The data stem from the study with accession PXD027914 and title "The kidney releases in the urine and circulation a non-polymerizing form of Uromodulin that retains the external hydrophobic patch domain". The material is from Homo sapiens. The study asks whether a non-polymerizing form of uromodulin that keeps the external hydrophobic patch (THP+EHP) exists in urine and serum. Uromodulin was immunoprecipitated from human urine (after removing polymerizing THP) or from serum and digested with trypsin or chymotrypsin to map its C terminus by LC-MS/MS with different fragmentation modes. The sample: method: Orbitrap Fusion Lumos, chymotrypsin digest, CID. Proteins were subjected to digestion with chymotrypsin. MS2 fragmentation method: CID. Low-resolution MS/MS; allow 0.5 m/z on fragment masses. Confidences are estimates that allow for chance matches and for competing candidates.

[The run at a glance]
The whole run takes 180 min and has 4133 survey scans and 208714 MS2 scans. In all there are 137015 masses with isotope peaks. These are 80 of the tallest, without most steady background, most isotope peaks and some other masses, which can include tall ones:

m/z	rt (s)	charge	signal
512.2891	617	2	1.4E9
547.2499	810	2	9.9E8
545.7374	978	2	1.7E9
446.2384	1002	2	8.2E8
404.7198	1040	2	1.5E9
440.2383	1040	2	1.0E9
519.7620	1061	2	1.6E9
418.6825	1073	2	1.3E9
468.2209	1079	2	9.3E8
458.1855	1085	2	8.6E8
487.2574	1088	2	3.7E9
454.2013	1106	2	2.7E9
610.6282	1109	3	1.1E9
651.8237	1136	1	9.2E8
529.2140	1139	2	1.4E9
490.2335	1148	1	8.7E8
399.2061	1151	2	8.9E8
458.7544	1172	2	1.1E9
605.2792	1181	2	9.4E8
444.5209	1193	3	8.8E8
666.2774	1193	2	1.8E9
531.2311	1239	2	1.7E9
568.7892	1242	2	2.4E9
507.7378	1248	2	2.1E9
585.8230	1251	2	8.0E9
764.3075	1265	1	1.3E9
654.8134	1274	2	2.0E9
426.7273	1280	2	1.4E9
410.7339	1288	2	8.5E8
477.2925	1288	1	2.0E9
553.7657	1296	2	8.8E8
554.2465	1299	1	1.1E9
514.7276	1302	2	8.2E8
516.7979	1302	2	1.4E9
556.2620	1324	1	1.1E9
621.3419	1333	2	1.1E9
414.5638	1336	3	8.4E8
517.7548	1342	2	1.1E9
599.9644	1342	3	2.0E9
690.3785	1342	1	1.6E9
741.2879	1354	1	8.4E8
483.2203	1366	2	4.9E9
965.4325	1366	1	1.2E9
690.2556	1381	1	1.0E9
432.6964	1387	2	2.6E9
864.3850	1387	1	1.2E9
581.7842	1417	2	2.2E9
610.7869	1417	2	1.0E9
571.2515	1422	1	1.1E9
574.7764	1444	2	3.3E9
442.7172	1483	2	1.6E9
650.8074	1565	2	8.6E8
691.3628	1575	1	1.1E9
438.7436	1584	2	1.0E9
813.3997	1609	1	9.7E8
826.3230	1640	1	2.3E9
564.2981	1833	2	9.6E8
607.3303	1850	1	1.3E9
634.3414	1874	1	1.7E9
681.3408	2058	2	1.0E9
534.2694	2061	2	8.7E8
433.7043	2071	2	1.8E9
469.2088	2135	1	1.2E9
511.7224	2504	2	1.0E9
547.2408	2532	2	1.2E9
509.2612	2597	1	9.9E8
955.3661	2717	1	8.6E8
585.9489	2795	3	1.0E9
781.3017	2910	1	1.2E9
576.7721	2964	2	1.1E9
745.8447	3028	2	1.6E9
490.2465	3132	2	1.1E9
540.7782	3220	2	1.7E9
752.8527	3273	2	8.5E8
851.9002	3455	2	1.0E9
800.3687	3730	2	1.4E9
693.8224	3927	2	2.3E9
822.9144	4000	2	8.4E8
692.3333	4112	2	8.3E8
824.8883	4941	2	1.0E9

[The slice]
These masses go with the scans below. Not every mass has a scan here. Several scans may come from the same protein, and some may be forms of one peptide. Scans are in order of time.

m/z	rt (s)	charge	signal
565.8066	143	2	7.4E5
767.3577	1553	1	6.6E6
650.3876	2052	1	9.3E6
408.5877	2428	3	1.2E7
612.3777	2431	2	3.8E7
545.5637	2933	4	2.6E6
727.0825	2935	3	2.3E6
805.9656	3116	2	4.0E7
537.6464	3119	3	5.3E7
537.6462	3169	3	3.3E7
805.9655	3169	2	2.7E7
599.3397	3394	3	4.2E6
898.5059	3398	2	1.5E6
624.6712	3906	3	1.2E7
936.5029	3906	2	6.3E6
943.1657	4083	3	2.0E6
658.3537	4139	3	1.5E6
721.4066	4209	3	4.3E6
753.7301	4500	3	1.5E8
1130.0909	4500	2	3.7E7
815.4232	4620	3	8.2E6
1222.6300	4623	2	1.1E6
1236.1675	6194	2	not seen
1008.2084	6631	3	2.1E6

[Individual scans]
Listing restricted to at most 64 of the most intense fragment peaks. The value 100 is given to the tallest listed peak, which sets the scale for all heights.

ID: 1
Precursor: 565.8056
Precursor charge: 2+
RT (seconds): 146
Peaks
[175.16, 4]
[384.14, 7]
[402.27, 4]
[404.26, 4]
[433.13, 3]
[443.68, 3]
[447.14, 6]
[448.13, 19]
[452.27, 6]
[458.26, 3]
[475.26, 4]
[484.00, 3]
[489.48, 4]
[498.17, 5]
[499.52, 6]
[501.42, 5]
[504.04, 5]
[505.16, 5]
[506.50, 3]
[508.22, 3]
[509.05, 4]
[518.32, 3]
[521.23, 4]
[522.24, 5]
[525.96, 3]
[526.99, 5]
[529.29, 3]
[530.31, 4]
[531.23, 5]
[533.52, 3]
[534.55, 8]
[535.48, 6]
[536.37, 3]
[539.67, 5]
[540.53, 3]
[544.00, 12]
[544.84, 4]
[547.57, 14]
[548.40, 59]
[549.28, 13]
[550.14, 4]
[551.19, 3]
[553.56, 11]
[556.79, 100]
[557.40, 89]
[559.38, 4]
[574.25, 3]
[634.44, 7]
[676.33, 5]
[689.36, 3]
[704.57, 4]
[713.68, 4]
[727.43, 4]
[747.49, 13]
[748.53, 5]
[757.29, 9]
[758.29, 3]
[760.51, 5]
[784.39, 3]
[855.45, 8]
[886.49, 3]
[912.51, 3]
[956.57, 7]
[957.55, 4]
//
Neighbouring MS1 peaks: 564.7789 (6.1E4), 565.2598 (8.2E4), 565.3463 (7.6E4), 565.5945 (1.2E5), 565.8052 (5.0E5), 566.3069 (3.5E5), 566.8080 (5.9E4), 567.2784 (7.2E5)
Assignments: 175.16 [y1 +R], 404.26 [y4 +GAT], 475.26 [y5 +A], 676.33 [y7 +NS], 747.49 [y8 +A], 727.43 [b7], 784.39 [b8 +G], 855.45 [b9 +A], 956.57 [b10 +T], 458.26 [y5-NH3], 886.49 [y9-NH3], 556.79 [precursor-H2O++], 748.53 [y8 M+1], 957.55 [b10 M+1]
Interpretation: QVRANSAGATR, probability 0.99
From: Gelsolin (GSN, P06396)

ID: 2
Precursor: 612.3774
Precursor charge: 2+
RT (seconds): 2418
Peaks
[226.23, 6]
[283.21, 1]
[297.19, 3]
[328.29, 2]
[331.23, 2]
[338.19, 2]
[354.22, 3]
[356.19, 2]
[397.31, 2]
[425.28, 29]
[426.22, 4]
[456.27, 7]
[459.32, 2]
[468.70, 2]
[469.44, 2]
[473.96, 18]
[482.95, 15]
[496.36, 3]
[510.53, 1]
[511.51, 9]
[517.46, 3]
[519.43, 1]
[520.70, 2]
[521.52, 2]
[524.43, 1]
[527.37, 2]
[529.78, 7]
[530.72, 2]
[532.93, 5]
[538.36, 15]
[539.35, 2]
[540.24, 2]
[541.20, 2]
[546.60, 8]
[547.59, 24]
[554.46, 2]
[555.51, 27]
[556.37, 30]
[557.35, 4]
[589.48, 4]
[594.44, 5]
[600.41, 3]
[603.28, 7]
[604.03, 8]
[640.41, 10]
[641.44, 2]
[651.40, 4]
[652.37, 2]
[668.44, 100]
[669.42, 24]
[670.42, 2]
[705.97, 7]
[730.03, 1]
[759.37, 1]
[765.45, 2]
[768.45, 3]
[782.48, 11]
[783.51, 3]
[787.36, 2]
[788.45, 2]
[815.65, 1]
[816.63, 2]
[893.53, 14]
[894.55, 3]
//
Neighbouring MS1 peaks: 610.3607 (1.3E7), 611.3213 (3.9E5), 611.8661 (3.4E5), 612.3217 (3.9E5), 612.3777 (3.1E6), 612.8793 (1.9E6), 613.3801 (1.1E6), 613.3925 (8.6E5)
Assignments: 331.23 [y4], 459.32 [y5 +K], 556.37 [y6 +P], 669.42 [y7 +L], 768.45 [y8 +V], 456.27 [b4], 555.51 [b5 +V], 668.44 [b6 +L], 893.53 [b8 +PK], 482.95 [b9++ +A], 511.51 [b10++ +G], 538.36 [b5-NH3], 473.96 [b9-H2O++], 640.41 [a6], 557.35 [y6 M+1], 670.42 [y7 M+1], 894.55 [b8 M+1]
Interpretation: RAVEVLPKAGAL, probability 0.99
From: Gelsolin (GSN, P06396)

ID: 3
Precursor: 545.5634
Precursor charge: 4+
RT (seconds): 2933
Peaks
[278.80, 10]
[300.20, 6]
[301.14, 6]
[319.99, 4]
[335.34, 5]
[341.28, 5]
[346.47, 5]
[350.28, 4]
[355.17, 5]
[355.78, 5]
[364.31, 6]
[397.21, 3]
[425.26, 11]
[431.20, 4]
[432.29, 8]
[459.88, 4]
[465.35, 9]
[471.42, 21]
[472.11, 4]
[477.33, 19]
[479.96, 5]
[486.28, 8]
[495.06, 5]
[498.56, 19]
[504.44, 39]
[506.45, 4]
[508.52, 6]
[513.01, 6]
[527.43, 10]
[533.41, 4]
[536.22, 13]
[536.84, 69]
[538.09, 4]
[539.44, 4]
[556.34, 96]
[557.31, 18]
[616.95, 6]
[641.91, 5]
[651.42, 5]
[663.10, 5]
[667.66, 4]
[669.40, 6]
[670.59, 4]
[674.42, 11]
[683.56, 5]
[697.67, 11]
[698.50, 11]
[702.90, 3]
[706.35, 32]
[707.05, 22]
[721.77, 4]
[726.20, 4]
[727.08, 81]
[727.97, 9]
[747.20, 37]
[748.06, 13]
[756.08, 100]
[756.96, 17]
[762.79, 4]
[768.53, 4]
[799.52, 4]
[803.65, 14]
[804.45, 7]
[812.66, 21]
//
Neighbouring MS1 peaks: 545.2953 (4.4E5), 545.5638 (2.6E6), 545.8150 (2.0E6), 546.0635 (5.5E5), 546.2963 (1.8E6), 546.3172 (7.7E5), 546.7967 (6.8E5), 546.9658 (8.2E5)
Relative to scan 2, this peptide measures about 955.48 Da heavier. Recurring here: scan 2's y6, y7 and y8.
Assignments: 556.34 [y6], 278.80 [y6++], 669.40 [y7 +L], 768.53 [y8 +V], 727.08 [y15++], 706.35 [b14++], 471.42 [b14+++], 756.08 [b15++ +V], 504.44 [b15+++], 812.66 [b16++ +L], 803.65 [b16-H2O++], 557.31 [y6 M+1]
Interpretation: QVRANSAGATRAVEVLPKAGAL, probability 0.99
From: Gelsolin (GSN, P06396)

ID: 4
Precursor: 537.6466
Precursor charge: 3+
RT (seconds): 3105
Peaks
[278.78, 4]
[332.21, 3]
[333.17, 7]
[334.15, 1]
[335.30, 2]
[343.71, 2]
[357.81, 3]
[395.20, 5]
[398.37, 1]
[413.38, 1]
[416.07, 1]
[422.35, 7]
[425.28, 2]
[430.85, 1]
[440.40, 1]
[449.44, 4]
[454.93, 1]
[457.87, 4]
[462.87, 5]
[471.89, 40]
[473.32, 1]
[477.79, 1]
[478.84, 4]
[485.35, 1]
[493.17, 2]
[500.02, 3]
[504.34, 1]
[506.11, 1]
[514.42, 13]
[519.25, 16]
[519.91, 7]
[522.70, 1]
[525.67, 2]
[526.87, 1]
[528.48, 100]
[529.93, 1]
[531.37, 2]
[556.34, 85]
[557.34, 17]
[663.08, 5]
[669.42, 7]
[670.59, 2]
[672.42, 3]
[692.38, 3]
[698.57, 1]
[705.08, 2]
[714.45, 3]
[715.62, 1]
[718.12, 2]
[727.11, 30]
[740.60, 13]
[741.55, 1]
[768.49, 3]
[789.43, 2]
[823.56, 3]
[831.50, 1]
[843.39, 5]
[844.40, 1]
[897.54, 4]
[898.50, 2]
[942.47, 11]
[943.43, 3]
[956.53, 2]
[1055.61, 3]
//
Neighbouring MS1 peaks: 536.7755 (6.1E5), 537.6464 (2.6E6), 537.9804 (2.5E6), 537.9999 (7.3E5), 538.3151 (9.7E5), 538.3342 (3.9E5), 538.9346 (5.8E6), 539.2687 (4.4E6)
Compared with scan 2, the neutral mass is about 387.18 Da heavier. Recurring here: that scan's y6, y7 and y8. Shifted by that mass, divided by the ion's charge: scan 2's b4 to 843.39 (b9 here), b5 to 942.47 (b10 here), b6 to 1055.61 (b11 here), b10++ to 705.08 (b15++ here).
Assignments: 556.34 [y6], 278.78 [y6++], 669.42 [y7 +L], 335.30 [y7++], 768.49 [y8 +V], 897.54 [y9 +E], 449.44 [y9++], 663.08 [y13++], 727.11 [y15++ +GA], 714.45 [b8], 357.81 [b8++], 843.39 [b9 +E], 422.35 [b9++], 942.47 [b10 +V], 471.89 [b10++], 1055.61 [b11 +L], 528.48 [b11++], 705.08 [b15++], 740.60 [b16++ +A], 462.87 [b10-H2O++], 519.25 [b11-H2O++], 557.34 [y6 M+1], 670.59 [y7 M+1], 715.62 [b8 M+1], 844.40 [b9 M+1], 898.50 [y9 M+1], 943.43 [b10 M+1]
Interpretation: SAGATRAVEVLPKAGAL, probability 0.99
From: Gelsolin (GSN, P06396)

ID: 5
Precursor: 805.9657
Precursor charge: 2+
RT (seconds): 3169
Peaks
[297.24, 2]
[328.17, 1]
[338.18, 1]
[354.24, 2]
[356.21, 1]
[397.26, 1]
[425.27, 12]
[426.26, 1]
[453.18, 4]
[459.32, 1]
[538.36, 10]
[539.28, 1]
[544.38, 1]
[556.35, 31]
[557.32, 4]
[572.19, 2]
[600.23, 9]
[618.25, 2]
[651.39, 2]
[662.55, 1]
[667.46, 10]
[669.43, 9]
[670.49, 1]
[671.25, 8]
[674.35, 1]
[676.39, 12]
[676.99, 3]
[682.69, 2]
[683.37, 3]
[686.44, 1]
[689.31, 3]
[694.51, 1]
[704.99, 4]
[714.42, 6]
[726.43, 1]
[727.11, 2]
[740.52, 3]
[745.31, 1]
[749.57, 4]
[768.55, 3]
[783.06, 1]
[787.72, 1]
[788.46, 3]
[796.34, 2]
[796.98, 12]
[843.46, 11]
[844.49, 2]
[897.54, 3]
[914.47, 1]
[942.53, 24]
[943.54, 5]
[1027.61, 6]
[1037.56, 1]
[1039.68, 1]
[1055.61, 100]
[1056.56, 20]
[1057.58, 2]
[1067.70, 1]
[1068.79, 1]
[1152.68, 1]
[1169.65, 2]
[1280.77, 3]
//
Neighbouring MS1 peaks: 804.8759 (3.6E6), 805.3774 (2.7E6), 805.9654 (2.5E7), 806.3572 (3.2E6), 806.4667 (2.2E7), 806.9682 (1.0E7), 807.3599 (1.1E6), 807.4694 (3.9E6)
The same neutral mass as scan 4, in a different charge state. Shared peaks include scan 4's b11, b15++, b16++, y6, y7, y8, y9 and y15++.
Assignments: 459.32 [y5], 556.35 [y6 +P], 669.43 [y7 +L], 768.55 [y8 +V], 897.54 [y9 +E], 727.11 [y15++], 714.42 [b8], 843.46 [b9 +E], 942.53 [b10 +V], 1055.61 [b11 +L], 1152.68 [b12 +P], 1280.77 [b13 +K], 676.39 [b14++ +A], 704.99 [b15++ +G], 740.52 [b16++ +A], 538.36 [y6-H2O], 667.46 [b14-H2O++], 1027.61 [a11], 796.98 [precursor-H2O++], 539.28 [y6-H2O M+1], 557.32 [y6 M+1], 670.49 [y7 M+1], 844.49 [b9 M+1], 943.54 [b10 M+1], 1056.56 [b11 M+1]
Interpretation: SAGATRAVEVLPKAGAL, probability 0.99
From: Gelsolin (GSN, P06396)

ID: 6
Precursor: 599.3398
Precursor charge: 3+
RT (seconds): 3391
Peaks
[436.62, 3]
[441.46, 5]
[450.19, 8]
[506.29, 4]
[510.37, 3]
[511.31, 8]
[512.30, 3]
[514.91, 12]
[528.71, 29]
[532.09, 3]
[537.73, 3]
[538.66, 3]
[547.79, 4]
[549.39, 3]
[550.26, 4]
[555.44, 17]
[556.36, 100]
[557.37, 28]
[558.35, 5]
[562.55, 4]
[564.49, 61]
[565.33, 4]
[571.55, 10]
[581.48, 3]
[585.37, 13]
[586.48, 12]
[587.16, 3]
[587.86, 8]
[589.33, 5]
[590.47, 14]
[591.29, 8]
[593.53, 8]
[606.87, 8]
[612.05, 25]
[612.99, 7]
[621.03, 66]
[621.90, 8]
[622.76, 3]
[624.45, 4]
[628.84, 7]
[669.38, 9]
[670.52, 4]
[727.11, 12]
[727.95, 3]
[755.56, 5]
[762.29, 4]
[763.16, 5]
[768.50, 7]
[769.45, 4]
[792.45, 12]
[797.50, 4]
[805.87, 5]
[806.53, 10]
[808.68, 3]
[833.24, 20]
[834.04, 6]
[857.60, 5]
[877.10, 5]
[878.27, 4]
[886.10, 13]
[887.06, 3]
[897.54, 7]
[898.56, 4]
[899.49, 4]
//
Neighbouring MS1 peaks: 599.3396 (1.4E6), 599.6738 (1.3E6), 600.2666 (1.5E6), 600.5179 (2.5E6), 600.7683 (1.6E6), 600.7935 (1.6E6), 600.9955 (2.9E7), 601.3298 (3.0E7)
Compared with scan 4, the neutral mass is about 185.08 Da heavier. Recurring here: that scan's y6, y8, y9 and y15++. Shifted by that mass, divided by the ion's charge: scan 4's b8++ to 450.19 (b10++ here), b9++ to 514.91 (b11++ here), b10++ to 564.49 (b12++ here), b11++ to 621.03 (b13++ here), b16++ to 833.24 (b18++ here).
Assignments: 556.36 [y6], 768.50 [y8 +VL], 897.54 [y9 +E], 727.11 [y15++], 450.19 [b10++], 514.91 [b11++ +E], 564.49 [b12++ +V], 621.03 [b13++ +L], 833.24 [b18++], 555.44 [b12-H2O++ or b7-H2O], 669.38 [y7 or b14++], 557.37 [y6 M+1], 769.45 [y8 M+1], 898.56 [y9 M+1]
Interpretation: ANSAGATRAVEVLPKAGAL, probability 0.99
From: Gelsolin (GSN, P06396)

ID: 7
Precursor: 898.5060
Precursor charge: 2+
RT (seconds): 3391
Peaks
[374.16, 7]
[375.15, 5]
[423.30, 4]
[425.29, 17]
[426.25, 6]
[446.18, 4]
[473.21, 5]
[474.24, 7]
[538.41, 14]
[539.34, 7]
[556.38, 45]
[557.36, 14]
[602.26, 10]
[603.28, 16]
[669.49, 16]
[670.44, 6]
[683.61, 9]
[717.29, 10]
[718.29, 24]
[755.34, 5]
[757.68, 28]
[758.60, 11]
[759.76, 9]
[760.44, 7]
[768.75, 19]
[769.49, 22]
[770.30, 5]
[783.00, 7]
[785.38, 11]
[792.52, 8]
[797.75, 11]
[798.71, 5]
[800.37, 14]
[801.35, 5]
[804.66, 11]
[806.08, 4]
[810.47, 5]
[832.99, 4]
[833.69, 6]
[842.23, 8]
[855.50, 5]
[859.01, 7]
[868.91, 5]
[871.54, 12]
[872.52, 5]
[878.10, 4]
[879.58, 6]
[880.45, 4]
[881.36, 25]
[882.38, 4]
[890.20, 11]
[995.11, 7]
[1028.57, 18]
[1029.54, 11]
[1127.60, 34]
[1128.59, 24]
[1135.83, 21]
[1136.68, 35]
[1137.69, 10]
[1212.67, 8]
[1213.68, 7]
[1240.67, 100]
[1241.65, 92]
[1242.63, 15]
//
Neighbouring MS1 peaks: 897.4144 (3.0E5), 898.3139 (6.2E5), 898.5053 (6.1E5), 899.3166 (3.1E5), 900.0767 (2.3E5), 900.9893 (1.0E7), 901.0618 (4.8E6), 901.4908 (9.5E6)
Compared with scan 4, this peptide measures about 185.08 Da heavier. The peaks in common include scan 4's y6 and y7. Shifted by that mass: scan 4's b9 to 1028.57 (b11 here), b10 to 1127.60 (b12 here), b11 to 1240.67 (b13 here).
Assignments: 556.38 [y6], 669.49 [y7 +L], 806.08 [y17++], 800.37 [b9], 1028.57 [b11 +VE], 1127.60 [b12 +V], 1240.67 [b13 +L], 538.41 [y6-H2O], 879.58 [y9-H2O], 871.54 [a10], 1212.67 [a13], 557.36 [y6 M+1], 670.44 [y7 M+1], 801.35 [b9 M+1], 1029.54 [b11 M+1], 1128.59 [b12 M+1], 1241.65 [b13 M+1]
Interpretation: ANSAGATRAVEVLPKAGAL, probability 0.90
From: Gelsolin (GSN, P06396)

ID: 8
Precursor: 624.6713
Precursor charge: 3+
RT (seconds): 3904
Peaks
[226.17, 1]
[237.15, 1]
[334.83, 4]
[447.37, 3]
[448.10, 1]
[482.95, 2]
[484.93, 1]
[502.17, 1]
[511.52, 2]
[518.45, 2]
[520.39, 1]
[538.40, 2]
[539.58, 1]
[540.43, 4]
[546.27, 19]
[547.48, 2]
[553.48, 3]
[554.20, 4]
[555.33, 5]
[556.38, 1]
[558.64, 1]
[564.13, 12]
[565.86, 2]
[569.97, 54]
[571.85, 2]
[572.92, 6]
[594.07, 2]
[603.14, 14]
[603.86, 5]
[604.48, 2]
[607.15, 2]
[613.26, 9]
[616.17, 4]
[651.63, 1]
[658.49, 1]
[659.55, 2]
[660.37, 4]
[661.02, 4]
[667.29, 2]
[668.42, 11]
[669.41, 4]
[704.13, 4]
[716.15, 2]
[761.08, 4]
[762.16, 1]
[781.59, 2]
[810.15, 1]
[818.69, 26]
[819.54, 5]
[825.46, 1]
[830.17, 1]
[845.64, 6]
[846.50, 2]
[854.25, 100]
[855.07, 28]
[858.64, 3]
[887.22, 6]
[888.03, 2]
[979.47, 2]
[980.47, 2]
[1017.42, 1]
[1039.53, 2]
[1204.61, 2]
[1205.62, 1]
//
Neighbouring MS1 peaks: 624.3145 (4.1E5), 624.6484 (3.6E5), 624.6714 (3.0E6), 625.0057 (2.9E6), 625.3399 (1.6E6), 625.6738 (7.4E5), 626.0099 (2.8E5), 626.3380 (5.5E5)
Compared with scan 2, this peptide measures about 648.25 Da heavier. The peaks in common include that scan's b5, b6 and b10++. Shifted by that mass: scan 2's y4 to 979.47 (y10 here).
Assignments: 667.29 [y6], 979.47 [y10], 554.20 [y11++ +K], 858.64 [y17++], 555.33 [b5], 668.42 [b6 +L], 334.83 [b6++], 447.37 [b8++ +PK], 511.52 [b10++ +AG], 660.37 [b13++ +ALN], 704.13 [b14++ +S], 761.08 [b15++ +N], 818.69 [b16++ +D], 854.25 [b17++ +A], 569.97 [b17+++], 564.13 [b17-NH3+++ or b17-H2O+++], 603.14 [y12++ or b12++], 556.38 [b5 M+1], 669.41 [b6 M+1], 980.47 [y10 M+1]
Interpretation: RAVEVLPKAGALNSNDAF, probability 0.99
From: Gelsolin (GSN, P06396)

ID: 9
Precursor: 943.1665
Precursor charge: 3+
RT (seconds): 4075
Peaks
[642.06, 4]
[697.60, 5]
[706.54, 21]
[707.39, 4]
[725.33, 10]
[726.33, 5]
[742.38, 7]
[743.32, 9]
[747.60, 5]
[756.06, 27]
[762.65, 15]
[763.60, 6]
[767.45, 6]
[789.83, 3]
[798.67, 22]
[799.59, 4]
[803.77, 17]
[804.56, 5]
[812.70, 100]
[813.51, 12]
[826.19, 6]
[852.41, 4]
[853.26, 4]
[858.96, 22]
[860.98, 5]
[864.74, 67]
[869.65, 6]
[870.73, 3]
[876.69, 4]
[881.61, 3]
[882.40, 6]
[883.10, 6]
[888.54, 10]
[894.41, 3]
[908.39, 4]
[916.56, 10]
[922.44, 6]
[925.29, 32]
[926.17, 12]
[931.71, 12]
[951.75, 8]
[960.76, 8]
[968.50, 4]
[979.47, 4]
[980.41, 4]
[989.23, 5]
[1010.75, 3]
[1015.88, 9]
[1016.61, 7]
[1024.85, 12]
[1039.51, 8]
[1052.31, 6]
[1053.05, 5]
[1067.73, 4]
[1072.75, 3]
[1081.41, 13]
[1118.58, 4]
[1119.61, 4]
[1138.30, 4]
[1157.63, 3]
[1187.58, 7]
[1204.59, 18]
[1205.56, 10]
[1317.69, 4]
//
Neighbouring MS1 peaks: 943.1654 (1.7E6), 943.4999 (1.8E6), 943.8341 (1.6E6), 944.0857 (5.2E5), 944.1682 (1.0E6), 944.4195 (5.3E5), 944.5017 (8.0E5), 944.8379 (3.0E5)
Relative to scan 3, this peptide measures about 648.25 Da heavier. Recurring here: scan 3's b14++, b15++ and b16++. Shifted by that mass: scan 3's y6 to 1204.59 (y12 here), y7 to 1317.69 (y13 here).
Assignments: 908.39 [y9], 979.47 [y10 +A], 1204.59 [y12 +PK], 1317.69 [y13 +L], 706.54 [b14++], 756.06 [b15++ +V], 812.70 [b16++ +L], 860.98 [b17++ +P], 925.29 [b18++ +K], 989.23 [b20++ +AG], 1024.85 [b21++ +A], 1081.41 [b22++ +L], 1138.30 [b23++ +N], 864.74 [b26+++ +SND], 1205.56 [y12 M+1]
Interpretation: QVRANSAGATRAVEVLPKAGALNSNDAF, probability 0.90
From: Gelsolin (GSN, P06396)

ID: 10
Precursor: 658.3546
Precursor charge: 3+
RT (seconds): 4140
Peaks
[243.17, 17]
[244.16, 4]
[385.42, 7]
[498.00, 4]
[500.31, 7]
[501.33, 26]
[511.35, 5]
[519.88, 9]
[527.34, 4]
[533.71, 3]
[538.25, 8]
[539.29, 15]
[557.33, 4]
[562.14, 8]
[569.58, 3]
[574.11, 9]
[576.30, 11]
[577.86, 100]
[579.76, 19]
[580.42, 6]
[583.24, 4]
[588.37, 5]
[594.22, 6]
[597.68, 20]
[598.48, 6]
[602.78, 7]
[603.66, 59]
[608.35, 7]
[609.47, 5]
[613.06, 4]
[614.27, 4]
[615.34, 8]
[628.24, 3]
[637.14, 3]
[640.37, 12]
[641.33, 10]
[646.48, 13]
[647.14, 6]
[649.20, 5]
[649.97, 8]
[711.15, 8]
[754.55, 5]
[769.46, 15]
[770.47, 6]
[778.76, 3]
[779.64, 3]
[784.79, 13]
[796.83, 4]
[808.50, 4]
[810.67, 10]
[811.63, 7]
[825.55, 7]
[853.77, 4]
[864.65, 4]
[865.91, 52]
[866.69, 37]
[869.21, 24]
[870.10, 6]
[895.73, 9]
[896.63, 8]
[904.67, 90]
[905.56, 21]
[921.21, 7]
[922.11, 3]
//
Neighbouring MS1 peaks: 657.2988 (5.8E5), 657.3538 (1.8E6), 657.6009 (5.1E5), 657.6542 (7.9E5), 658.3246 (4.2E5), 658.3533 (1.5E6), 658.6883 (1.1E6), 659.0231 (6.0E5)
Against scan 8, this peptide measures about 101.05 Da heavier. Moved by the same mass, divided by the ion's charge: scan 8's b6 to 769.46 (b7 here), b13++ to 711.15 (b14++ here), b14++ to 754.55 (b15++ here), b16++ to 869.21 (b17++ here), b17++ to 904.67 (b18++ here).
Assignments: 602.78 [y12++], 557.33 [b5], 769.46 [b7 +VL], 711.15 [b14++], 754.55 [b15++ +S], 869.21 [b17++ +ND], 579.76 [b17+++], 904.67 [b18++ +A], 603.66 [b18+++], 539.29 [b5-H2O], 895.73 [b18-H2O++], 770.47 [b7 M+1]
Interpretation: TRAVEVLPKAGALNSNDAF, probability 0.99
From: Gelsolin (GSN, P06396)

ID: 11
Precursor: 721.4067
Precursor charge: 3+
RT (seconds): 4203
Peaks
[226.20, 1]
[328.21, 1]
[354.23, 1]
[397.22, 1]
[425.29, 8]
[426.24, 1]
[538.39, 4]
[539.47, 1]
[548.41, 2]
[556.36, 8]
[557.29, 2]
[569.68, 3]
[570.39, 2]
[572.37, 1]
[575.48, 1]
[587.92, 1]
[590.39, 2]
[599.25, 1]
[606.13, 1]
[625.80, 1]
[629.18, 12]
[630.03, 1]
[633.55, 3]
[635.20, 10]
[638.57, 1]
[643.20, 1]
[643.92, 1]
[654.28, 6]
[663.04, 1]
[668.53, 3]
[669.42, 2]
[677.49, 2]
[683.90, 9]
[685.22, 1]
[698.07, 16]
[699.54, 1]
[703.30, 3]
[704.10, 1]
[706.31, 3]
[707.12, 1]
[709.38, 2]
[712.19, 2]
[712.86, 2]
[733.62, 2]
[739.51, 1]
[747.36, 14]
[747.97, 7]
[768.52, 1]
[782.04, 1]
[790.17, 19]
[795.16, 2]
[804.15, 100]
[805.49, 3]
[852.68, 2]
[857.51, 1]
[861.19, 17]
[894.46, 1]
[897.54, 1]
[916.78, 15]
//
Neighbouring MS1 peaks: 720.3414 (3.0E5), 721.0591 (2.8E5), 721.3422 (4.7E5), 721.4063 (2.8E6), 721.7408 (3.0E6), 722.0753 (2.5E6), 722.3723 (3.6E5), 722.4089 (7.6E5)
Compared with scan 3, this peptide measures about 17.03 Da lighter. The peaks in common include scan 3's y6. Shifted by that mass, divided by the ion's charge: scan 3's b14++ to 698.07, b15++ to 747.36, b16++ to 804.15.
Assignments: 556.36 [y6], 633.55 [b13++], 698.07 [b14++ +E], 747.36 [b15++ +V], 804.15 [b16++ +L], 916.78 [b18++ +PK], 635.20 [b19+++ +A], 538.39 [y6-H2O], 795.16 [b16-H2O++], 629.18 [b19-H2O+++], 539.47 [y6-H2O M+1], 557.29 [y6 M+1]
Interpretation: [Gln->pyro-Glu]-QVRANSAGATRAVEVLPKAGAL, probability 0.90
From: Gelsolin (GSN, P06396)

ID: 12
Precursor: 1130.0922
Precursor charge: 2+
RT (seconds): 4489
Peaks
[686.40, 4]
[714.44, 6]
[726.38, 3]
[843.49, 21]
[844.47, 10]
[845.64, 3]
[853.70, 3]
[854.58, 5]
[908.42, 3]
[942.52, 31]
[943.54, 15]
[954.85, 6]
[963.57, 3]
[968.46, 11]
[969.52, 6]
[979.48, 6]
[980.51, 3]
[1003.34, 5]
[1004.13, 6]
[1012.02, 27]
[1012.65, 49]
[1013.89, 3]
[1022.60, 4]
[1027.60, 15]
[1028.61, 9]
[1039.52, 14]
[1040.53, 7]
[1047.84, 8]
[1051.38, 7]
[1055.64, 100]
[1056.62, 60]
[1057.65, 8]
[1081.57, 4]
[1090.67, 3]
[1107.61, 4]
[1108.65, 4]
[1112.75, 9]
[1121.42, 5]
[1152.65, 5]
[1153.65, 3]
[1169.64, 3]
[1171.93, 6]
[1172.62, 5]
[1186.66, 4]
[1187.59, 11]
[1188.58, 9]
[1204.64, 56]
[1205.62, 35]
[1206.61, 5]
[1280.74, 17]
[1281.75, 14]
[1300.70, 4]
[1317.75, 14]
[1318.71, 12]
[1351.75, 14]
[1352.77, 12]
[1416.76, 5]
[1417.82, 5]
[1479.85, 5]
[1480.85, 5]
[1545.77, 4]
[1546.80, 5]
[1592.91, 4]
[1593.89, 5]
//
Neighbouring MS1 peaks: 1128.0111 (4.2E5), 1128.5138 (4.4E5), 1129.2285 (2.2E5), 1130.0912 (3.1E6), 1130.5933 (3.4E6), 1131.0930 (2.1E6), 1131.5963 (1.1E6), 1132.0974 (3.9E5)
Against scan 10, the neutral mass is about 286.13 Da heavier. Shifted by that mass, divided by the ion's charge: that scan's b5 to 843.49 (b9 here), b7 to 1055.64 (b11 here), b17++ to 1012.02 (b21++ here), b18++ to 1047.84 (b22++ here).
Assignments: 908.42 [y9], 979.48 [y10 +A], 1107.61 [y11 +K], 1204.64 [y12 +P], 1317.75 [y13 +L], 1416.76 [y14 +V], 1545.77 [y15 +E], 1022.60 [y20++], 714.44 [b8], 843.49 [b9 +E], 942.52 [b10 +V], 1055.64 [b11 +L], 1152.65 [b12 +P], 1280.74 [b13 +K], 1351.75 [b14 +A], 1479.85 [b16 +GA], 1592.91 [b17 +L], 1012.02 [b21++], 1047.84 [b22++ +A], 1186.66 [y12-H2O], 1187.59 [y12-NH3], 1300.70 [y13-NH3], 686.40 [a8], 1027.60 [a11], 844.47 [b9 M+1], 943.54 [b10 M+1], 980.51 [y10 M+1], 1056.62 [b11 M+1], 1153.65 [b12 M+1], 1188.58 [y12-NH3 M+1], 1205.62 [y12 M+1], 1281.75 [b13 M+1], 1318.71 [y13 M+1], 1352.77 [b14 M+1], 1417.82 [y14 M+1], 1480.85 [b16 M+1], 1546.80 [y15 M+1], 1593.89 [b17 M+1]
Interpretation: SAGATRAVEVLPKAGALNSNDAF, probability 0.99
From: Gelsolin (GSN, P06396)

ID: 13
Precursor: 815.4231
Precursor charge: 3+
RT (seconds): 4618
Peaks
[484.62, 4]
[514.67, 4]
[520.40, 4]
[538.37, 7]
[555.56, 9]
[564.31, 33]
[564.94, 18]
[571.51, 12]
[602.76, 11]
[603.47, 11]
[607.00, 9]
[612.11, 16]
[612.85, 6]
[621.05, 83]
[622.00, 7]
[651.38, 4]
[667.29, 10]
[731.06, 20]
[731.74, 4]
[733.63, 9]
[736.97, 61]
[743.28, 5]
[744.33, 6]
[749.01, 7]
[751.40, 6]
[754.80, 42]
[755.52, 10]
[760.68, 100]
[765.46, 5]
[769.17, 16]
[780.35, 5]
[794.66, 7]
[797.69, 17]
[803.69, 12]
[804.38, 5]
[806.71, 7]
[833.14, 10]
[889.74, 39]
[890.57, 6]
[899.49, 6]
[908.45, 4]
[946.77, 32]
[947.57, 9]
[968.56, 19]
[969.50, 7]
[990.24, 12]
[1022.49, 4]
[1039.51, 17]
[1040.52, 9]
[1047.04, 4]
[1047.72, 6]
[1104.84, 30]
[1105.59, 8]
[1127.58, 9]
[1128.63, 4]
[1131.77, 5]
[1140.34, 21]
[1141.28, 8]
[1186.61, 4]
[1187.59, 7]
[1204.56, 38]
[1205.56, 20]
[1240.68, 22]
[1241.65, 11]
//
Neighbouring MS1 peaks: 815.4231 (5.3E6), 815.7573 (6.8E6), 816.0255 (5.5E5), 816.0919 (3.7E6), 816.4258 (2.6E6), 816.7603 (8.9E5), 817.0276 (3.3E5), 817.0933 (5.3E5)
Relative to scan 12, the neutral mass is about 185.08 Da heavier. Recurring here: scan 12's y9, y12 and y20++. Shifted by that mass, divided by the ion's charge: that scan's b8 to 899.49 (b10 here), b10 to 1127.58 (b12 here), b11 to 1240.68 (b13 here), b21++ to 1104.84 (b23++ here), b22++ to 1140.34 (b24++ here).
Assignments: 667.29 [y6], 780.35 [y7 +L], 908.45 [y9 +GA], 1204.56 [y12 +PKA], 602.76 [y12++], 1022.49 [y20++], 899.49 [b10], 1127.58 [b12 +EV], 564.31 [b12++], 1240.68 [b13 +L], 621.05 [b13++], 733.63 [b15++ +PK], 769.17 [b16++ +A], 797.69 [b17++ +G], 833.14 [b18++ +A], 889.74 [b19++ +L], 946.77 [b20++ +N], 990.24 [b21++ +S], 1047.04 [b22++ +N], 1104.84 [b23++ +D], 736.97 [b23+++], 1140.34 [b24++ +A], 760.68 [b24+++], 612.11 [b13-H2O++], 1128.63 [b12 M+1], 1205.56 [y12 M+1], 1241.65 [b13 M+1]
Interpretation: ANSAGATRAVEVLPKAGALNSNDAF, probability 0.99
From: Gelsolin (GSN, P06396)

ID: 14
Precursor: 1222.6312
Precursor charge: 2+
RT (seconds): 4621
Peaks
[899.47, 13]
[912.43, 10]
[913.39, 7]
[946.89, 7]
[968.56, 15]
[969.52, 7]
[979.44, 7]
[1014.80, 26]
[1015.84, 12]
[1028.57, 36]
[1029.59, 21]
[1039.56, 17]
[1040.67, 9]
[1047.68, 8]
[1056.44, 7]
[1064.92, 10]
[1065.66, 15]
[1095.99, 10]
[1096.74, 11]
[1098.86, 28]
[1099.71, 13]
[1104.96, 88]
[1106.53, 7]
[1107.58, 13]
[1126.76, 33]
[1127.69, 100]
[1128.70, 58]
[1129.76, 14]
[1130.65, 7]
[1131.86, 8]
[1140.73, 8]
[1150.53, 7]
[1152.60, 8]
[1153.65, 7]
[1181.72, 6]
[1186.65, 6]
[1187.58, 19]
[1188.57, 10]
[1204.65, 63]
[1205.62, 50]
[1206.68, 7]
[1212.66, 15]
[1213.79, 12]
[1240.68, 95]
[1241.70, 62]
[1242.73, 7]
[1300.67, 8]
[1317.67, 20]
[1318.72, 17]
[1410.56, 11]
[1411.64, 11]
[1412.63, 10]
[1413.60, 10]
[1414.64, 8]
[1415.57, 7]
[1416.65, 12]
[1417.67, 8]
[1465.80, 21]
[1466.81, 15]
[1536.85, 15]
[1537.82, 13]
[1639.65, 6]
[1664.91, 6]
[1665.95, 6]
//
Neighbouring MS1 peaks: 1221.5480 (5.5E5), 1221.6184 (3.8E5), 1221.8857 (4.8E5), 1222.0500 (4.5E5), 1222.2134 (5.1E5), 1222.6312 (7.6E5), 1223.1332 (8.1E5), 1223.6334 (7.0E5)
Same neutral mass as scan 13, at another charge and at about the same time. The peaks in common include that scan's b10, b12, b13 and y12.
Assignments: 979.44 [y10], 1107.58 [y11 +K], 1204.65 [y12 +P], 1317.67 [y13 +L], 1416.65 [y14 +V], 899.47 [b10], 1028.57 [b11 +E], 1127.69 [b12 +V], 1240.68 [b13 +L], 1465.80 [b15 +PK], 1536.85 [b16 +A], 1664.91 [b18 +GA], 1186.65 [y12-H2O], 1300.67 [y13-NH3], 1212.66 [a13], 1187.58 [y12-NH3 or y24++], 1029.59 [b11 M+1], 1128.70 [b12 M+1], 1205.62 [y12 M+1], 1241.70 [b13 M+1], 1318.72 [y13 M+1], 1417.67 [y14 M+1], 1466.81 [b15 M+1], 1537.82 [b16 M+1], 1665.95 [b18 M+1]
Interpretation: ANSAGATRAVEVLPKAGALNSNDAF, probability 0.99
From: Gelsolin (GSN, P06396)

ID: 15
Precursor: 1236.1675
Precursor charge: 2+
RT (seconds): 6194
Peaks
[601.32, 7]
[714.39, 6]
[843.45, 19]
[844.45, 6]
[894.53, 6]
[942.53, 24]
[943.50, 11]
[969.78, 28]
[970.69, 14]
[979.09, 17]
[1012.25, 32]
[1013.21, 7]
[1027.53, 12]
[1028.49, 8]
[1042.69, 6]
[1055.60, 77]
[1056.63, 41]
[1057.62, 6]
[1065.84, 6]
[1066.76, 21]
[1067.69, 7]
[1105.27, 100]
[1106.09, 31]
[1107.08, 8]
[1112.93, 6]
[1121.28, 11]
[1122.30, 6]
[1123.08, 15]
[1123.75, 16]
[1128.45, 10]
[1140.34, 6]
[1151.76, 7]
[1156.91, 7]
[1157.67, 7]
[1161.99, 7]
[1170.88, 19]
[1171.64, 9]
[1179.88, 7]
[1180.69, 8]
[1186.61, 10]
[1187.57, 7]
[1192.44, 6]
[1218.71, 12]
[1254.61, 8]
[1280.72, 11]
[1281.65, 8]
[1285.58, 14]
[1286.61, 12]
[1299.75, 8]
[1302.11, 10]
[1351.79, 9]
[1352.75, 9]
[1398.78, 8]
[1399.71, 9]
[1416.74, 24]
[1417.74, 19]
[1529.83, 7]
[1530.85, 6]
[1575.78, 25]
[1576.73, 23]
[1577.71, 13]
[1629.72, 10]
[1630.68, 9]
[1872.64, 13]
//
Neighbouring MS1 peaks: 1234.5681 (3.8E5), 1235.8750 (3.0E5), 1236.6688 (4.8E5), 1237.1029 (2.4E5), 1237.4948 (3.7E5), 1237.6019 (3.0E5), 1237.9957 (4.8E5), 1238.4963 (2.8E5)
Relative to scan 12, this peptide measures about 212.15 Da heavier. Recurring here: scan 12's b8, b9, b10, b11, b13, b14 and b21++. Shifted by that mass: scan 12's y12 to 1416.74 (y14 here), y13 to 1529.83 (y15 here).
Assignments: 1416.74 [y14], 1529.83 [y15 +L], 1042.69 [y20++], 714.39 [b8], 843.45 [b9 +E], 942.53 [b10 +V], 1055.60 [b11 +L], 1280.72 [b13 +PK], 1351.79 [b14 +A], 1012.25 [b21++], 1121.28 [b23++ +AF], 1170.88 [b24++ +V], 1398.78 [y14-H2O], 1399.71 [y14-NH3], 1575.78 [b17-NH3], 1027.53 [a11], 844.45 [b9 M+1], 943.50 [b10 M+1], 1056.63 [b11 M+1], 1281.65 [b13 M+1], 1352.75 [b14 M+1], 1417.74 [y14 M+1], 1530.85 [y15 M+1], 1576.73 [b17-NH3 M+1]
Interpretation: SAGATRAVEVLPKAGALNSNDAFVL, probability 0.99
From: Gelsolin (GSN, P06396)

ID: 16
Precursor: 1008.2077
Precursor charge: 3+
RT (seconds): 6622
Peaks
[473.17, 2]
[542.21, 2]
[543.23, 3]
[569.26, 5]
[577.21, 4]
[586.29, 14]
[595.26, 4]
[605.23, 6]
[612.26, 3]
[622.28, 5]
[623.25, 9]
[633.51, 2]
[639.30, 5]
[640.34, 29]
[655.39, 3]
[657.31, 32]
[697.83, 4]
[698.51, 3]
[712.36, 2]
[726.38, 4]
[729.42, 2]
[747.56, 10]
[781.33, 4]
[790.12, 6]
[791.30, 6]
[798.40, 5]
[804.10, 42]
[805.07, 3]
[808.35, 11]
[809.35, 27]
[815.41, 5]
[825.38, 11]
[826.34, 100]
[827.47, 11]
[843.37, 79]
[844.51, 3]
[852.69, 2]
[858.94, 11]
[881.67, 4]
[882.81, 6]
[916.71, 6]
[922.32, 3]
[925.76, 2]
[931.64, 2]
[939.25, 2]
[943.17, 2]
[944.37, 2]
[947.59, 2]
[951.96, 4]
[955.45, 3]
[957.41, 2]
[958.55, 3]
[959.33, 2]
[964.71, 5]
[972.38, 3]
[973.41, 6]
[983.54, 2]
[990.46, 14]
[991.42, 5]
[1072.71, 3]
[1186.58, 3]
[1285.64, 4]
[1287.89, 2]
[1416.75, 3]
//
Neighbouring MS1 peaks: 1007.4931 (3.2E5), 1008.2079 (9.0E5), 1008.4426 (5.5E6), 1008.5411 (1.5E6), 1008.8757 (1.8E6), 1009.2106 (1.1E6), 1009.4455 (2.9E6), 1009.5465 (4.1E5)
Compared with scan 11, the neutral mass is about 860.40 Da heavier. The peaks in common include that scan's b15++, b16++ and b18++. Shifted by that mass: that scan's y6 to 1416.75 (y14 here).
Assignments: 1416.75 [y14], 639.30 [b6], 747.56 [b15++], 804.10 [b16++ +L], 916.71 [b18++ +PK], 1072.71 [b22++], 1287.89 [b26++], 858.94 [b26+++], 622.28 [b6-NH3], 843.37 [b17-H2O++]
Interpretation: [Gln->pyro-Glu]-QVRANSAGATRAVEVLPKAGALNSNDAFVL, probability 0.90
From: Gelsolin (GSN, P06396)

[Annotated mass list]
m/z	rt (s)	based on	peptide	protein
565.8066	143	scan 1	QVRANSAGATR	GSN
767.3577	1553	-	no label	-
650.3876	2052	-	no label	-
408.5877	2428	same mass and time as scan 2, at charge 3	RAVEVLPKAGAL	GSN
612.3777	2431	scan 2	RAVEVLPKAGAL	GSN
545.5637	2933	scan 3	QVRANSAGATRAVEVLPKAGAL	GSN
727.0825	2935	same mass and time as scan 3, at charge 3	QVRANSAGATRAVEVLPKAGAL	GSN
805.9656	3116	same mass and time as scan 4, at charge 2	SAGATRAVEVLPKAGAL	GSN
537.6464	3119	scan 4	SAGATRAVEVLPKAGAL	GSN
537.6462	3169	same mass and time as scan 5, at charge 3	SAGATRAVEVLPKAGAL	GSN
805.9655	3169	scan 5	SAGATRAVEVLPKAGAL	GSN
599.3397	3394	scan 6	ANSAGATRAVEVLPKAGAL	GSN
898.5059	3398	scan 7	ANSAGATRAVEVLPKAGAL	GSN
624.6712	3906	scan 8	RAVEVLPKAGALNSNDAF	GSN
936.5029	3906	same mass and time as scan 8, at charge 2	RAVEVLPKAGALNSNDAF	GSN
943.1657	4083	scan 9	QVRANSAGATRAVEVLPKAGALNSNDAF	GSN
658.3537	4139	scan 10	TRAVEVLPKAGALNSNDAF	GSN
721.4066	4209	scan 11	[Gln->pyro-Glu]-QVRANSAGATRAVEVLPKAGAL	GSN
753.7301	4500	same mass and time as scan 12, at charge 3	SAGATRAVEVLPKAGALNSNDAF	GSN
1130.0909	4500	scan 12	SAGATRAVEVLPKAGALNSNDAF	GSN
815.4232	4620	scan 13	ANSAGATRAVEVLPKAGALNSNDAF	GSN
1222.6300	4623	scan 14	ANSAGATRAVEVLPKAGALNSNDAF	GSN
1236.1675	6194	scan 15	SAGATRAVEVLPKAGALNSNDAFVL	GSN
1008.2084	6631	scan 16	[Gln->pyro-Glu]-QVRANSAGATRAVEVLPKAGALNSNDAFVL	GSN

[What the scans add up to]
- Scans 1, 2, 3, 4, 5, 6, 7, 8, 9, 10, 11, 12, 13, 14, 15 and 16: 12 peptides of Gelsolin (GSN, P06396). These scans cover residues 567-596 of its 782 residues.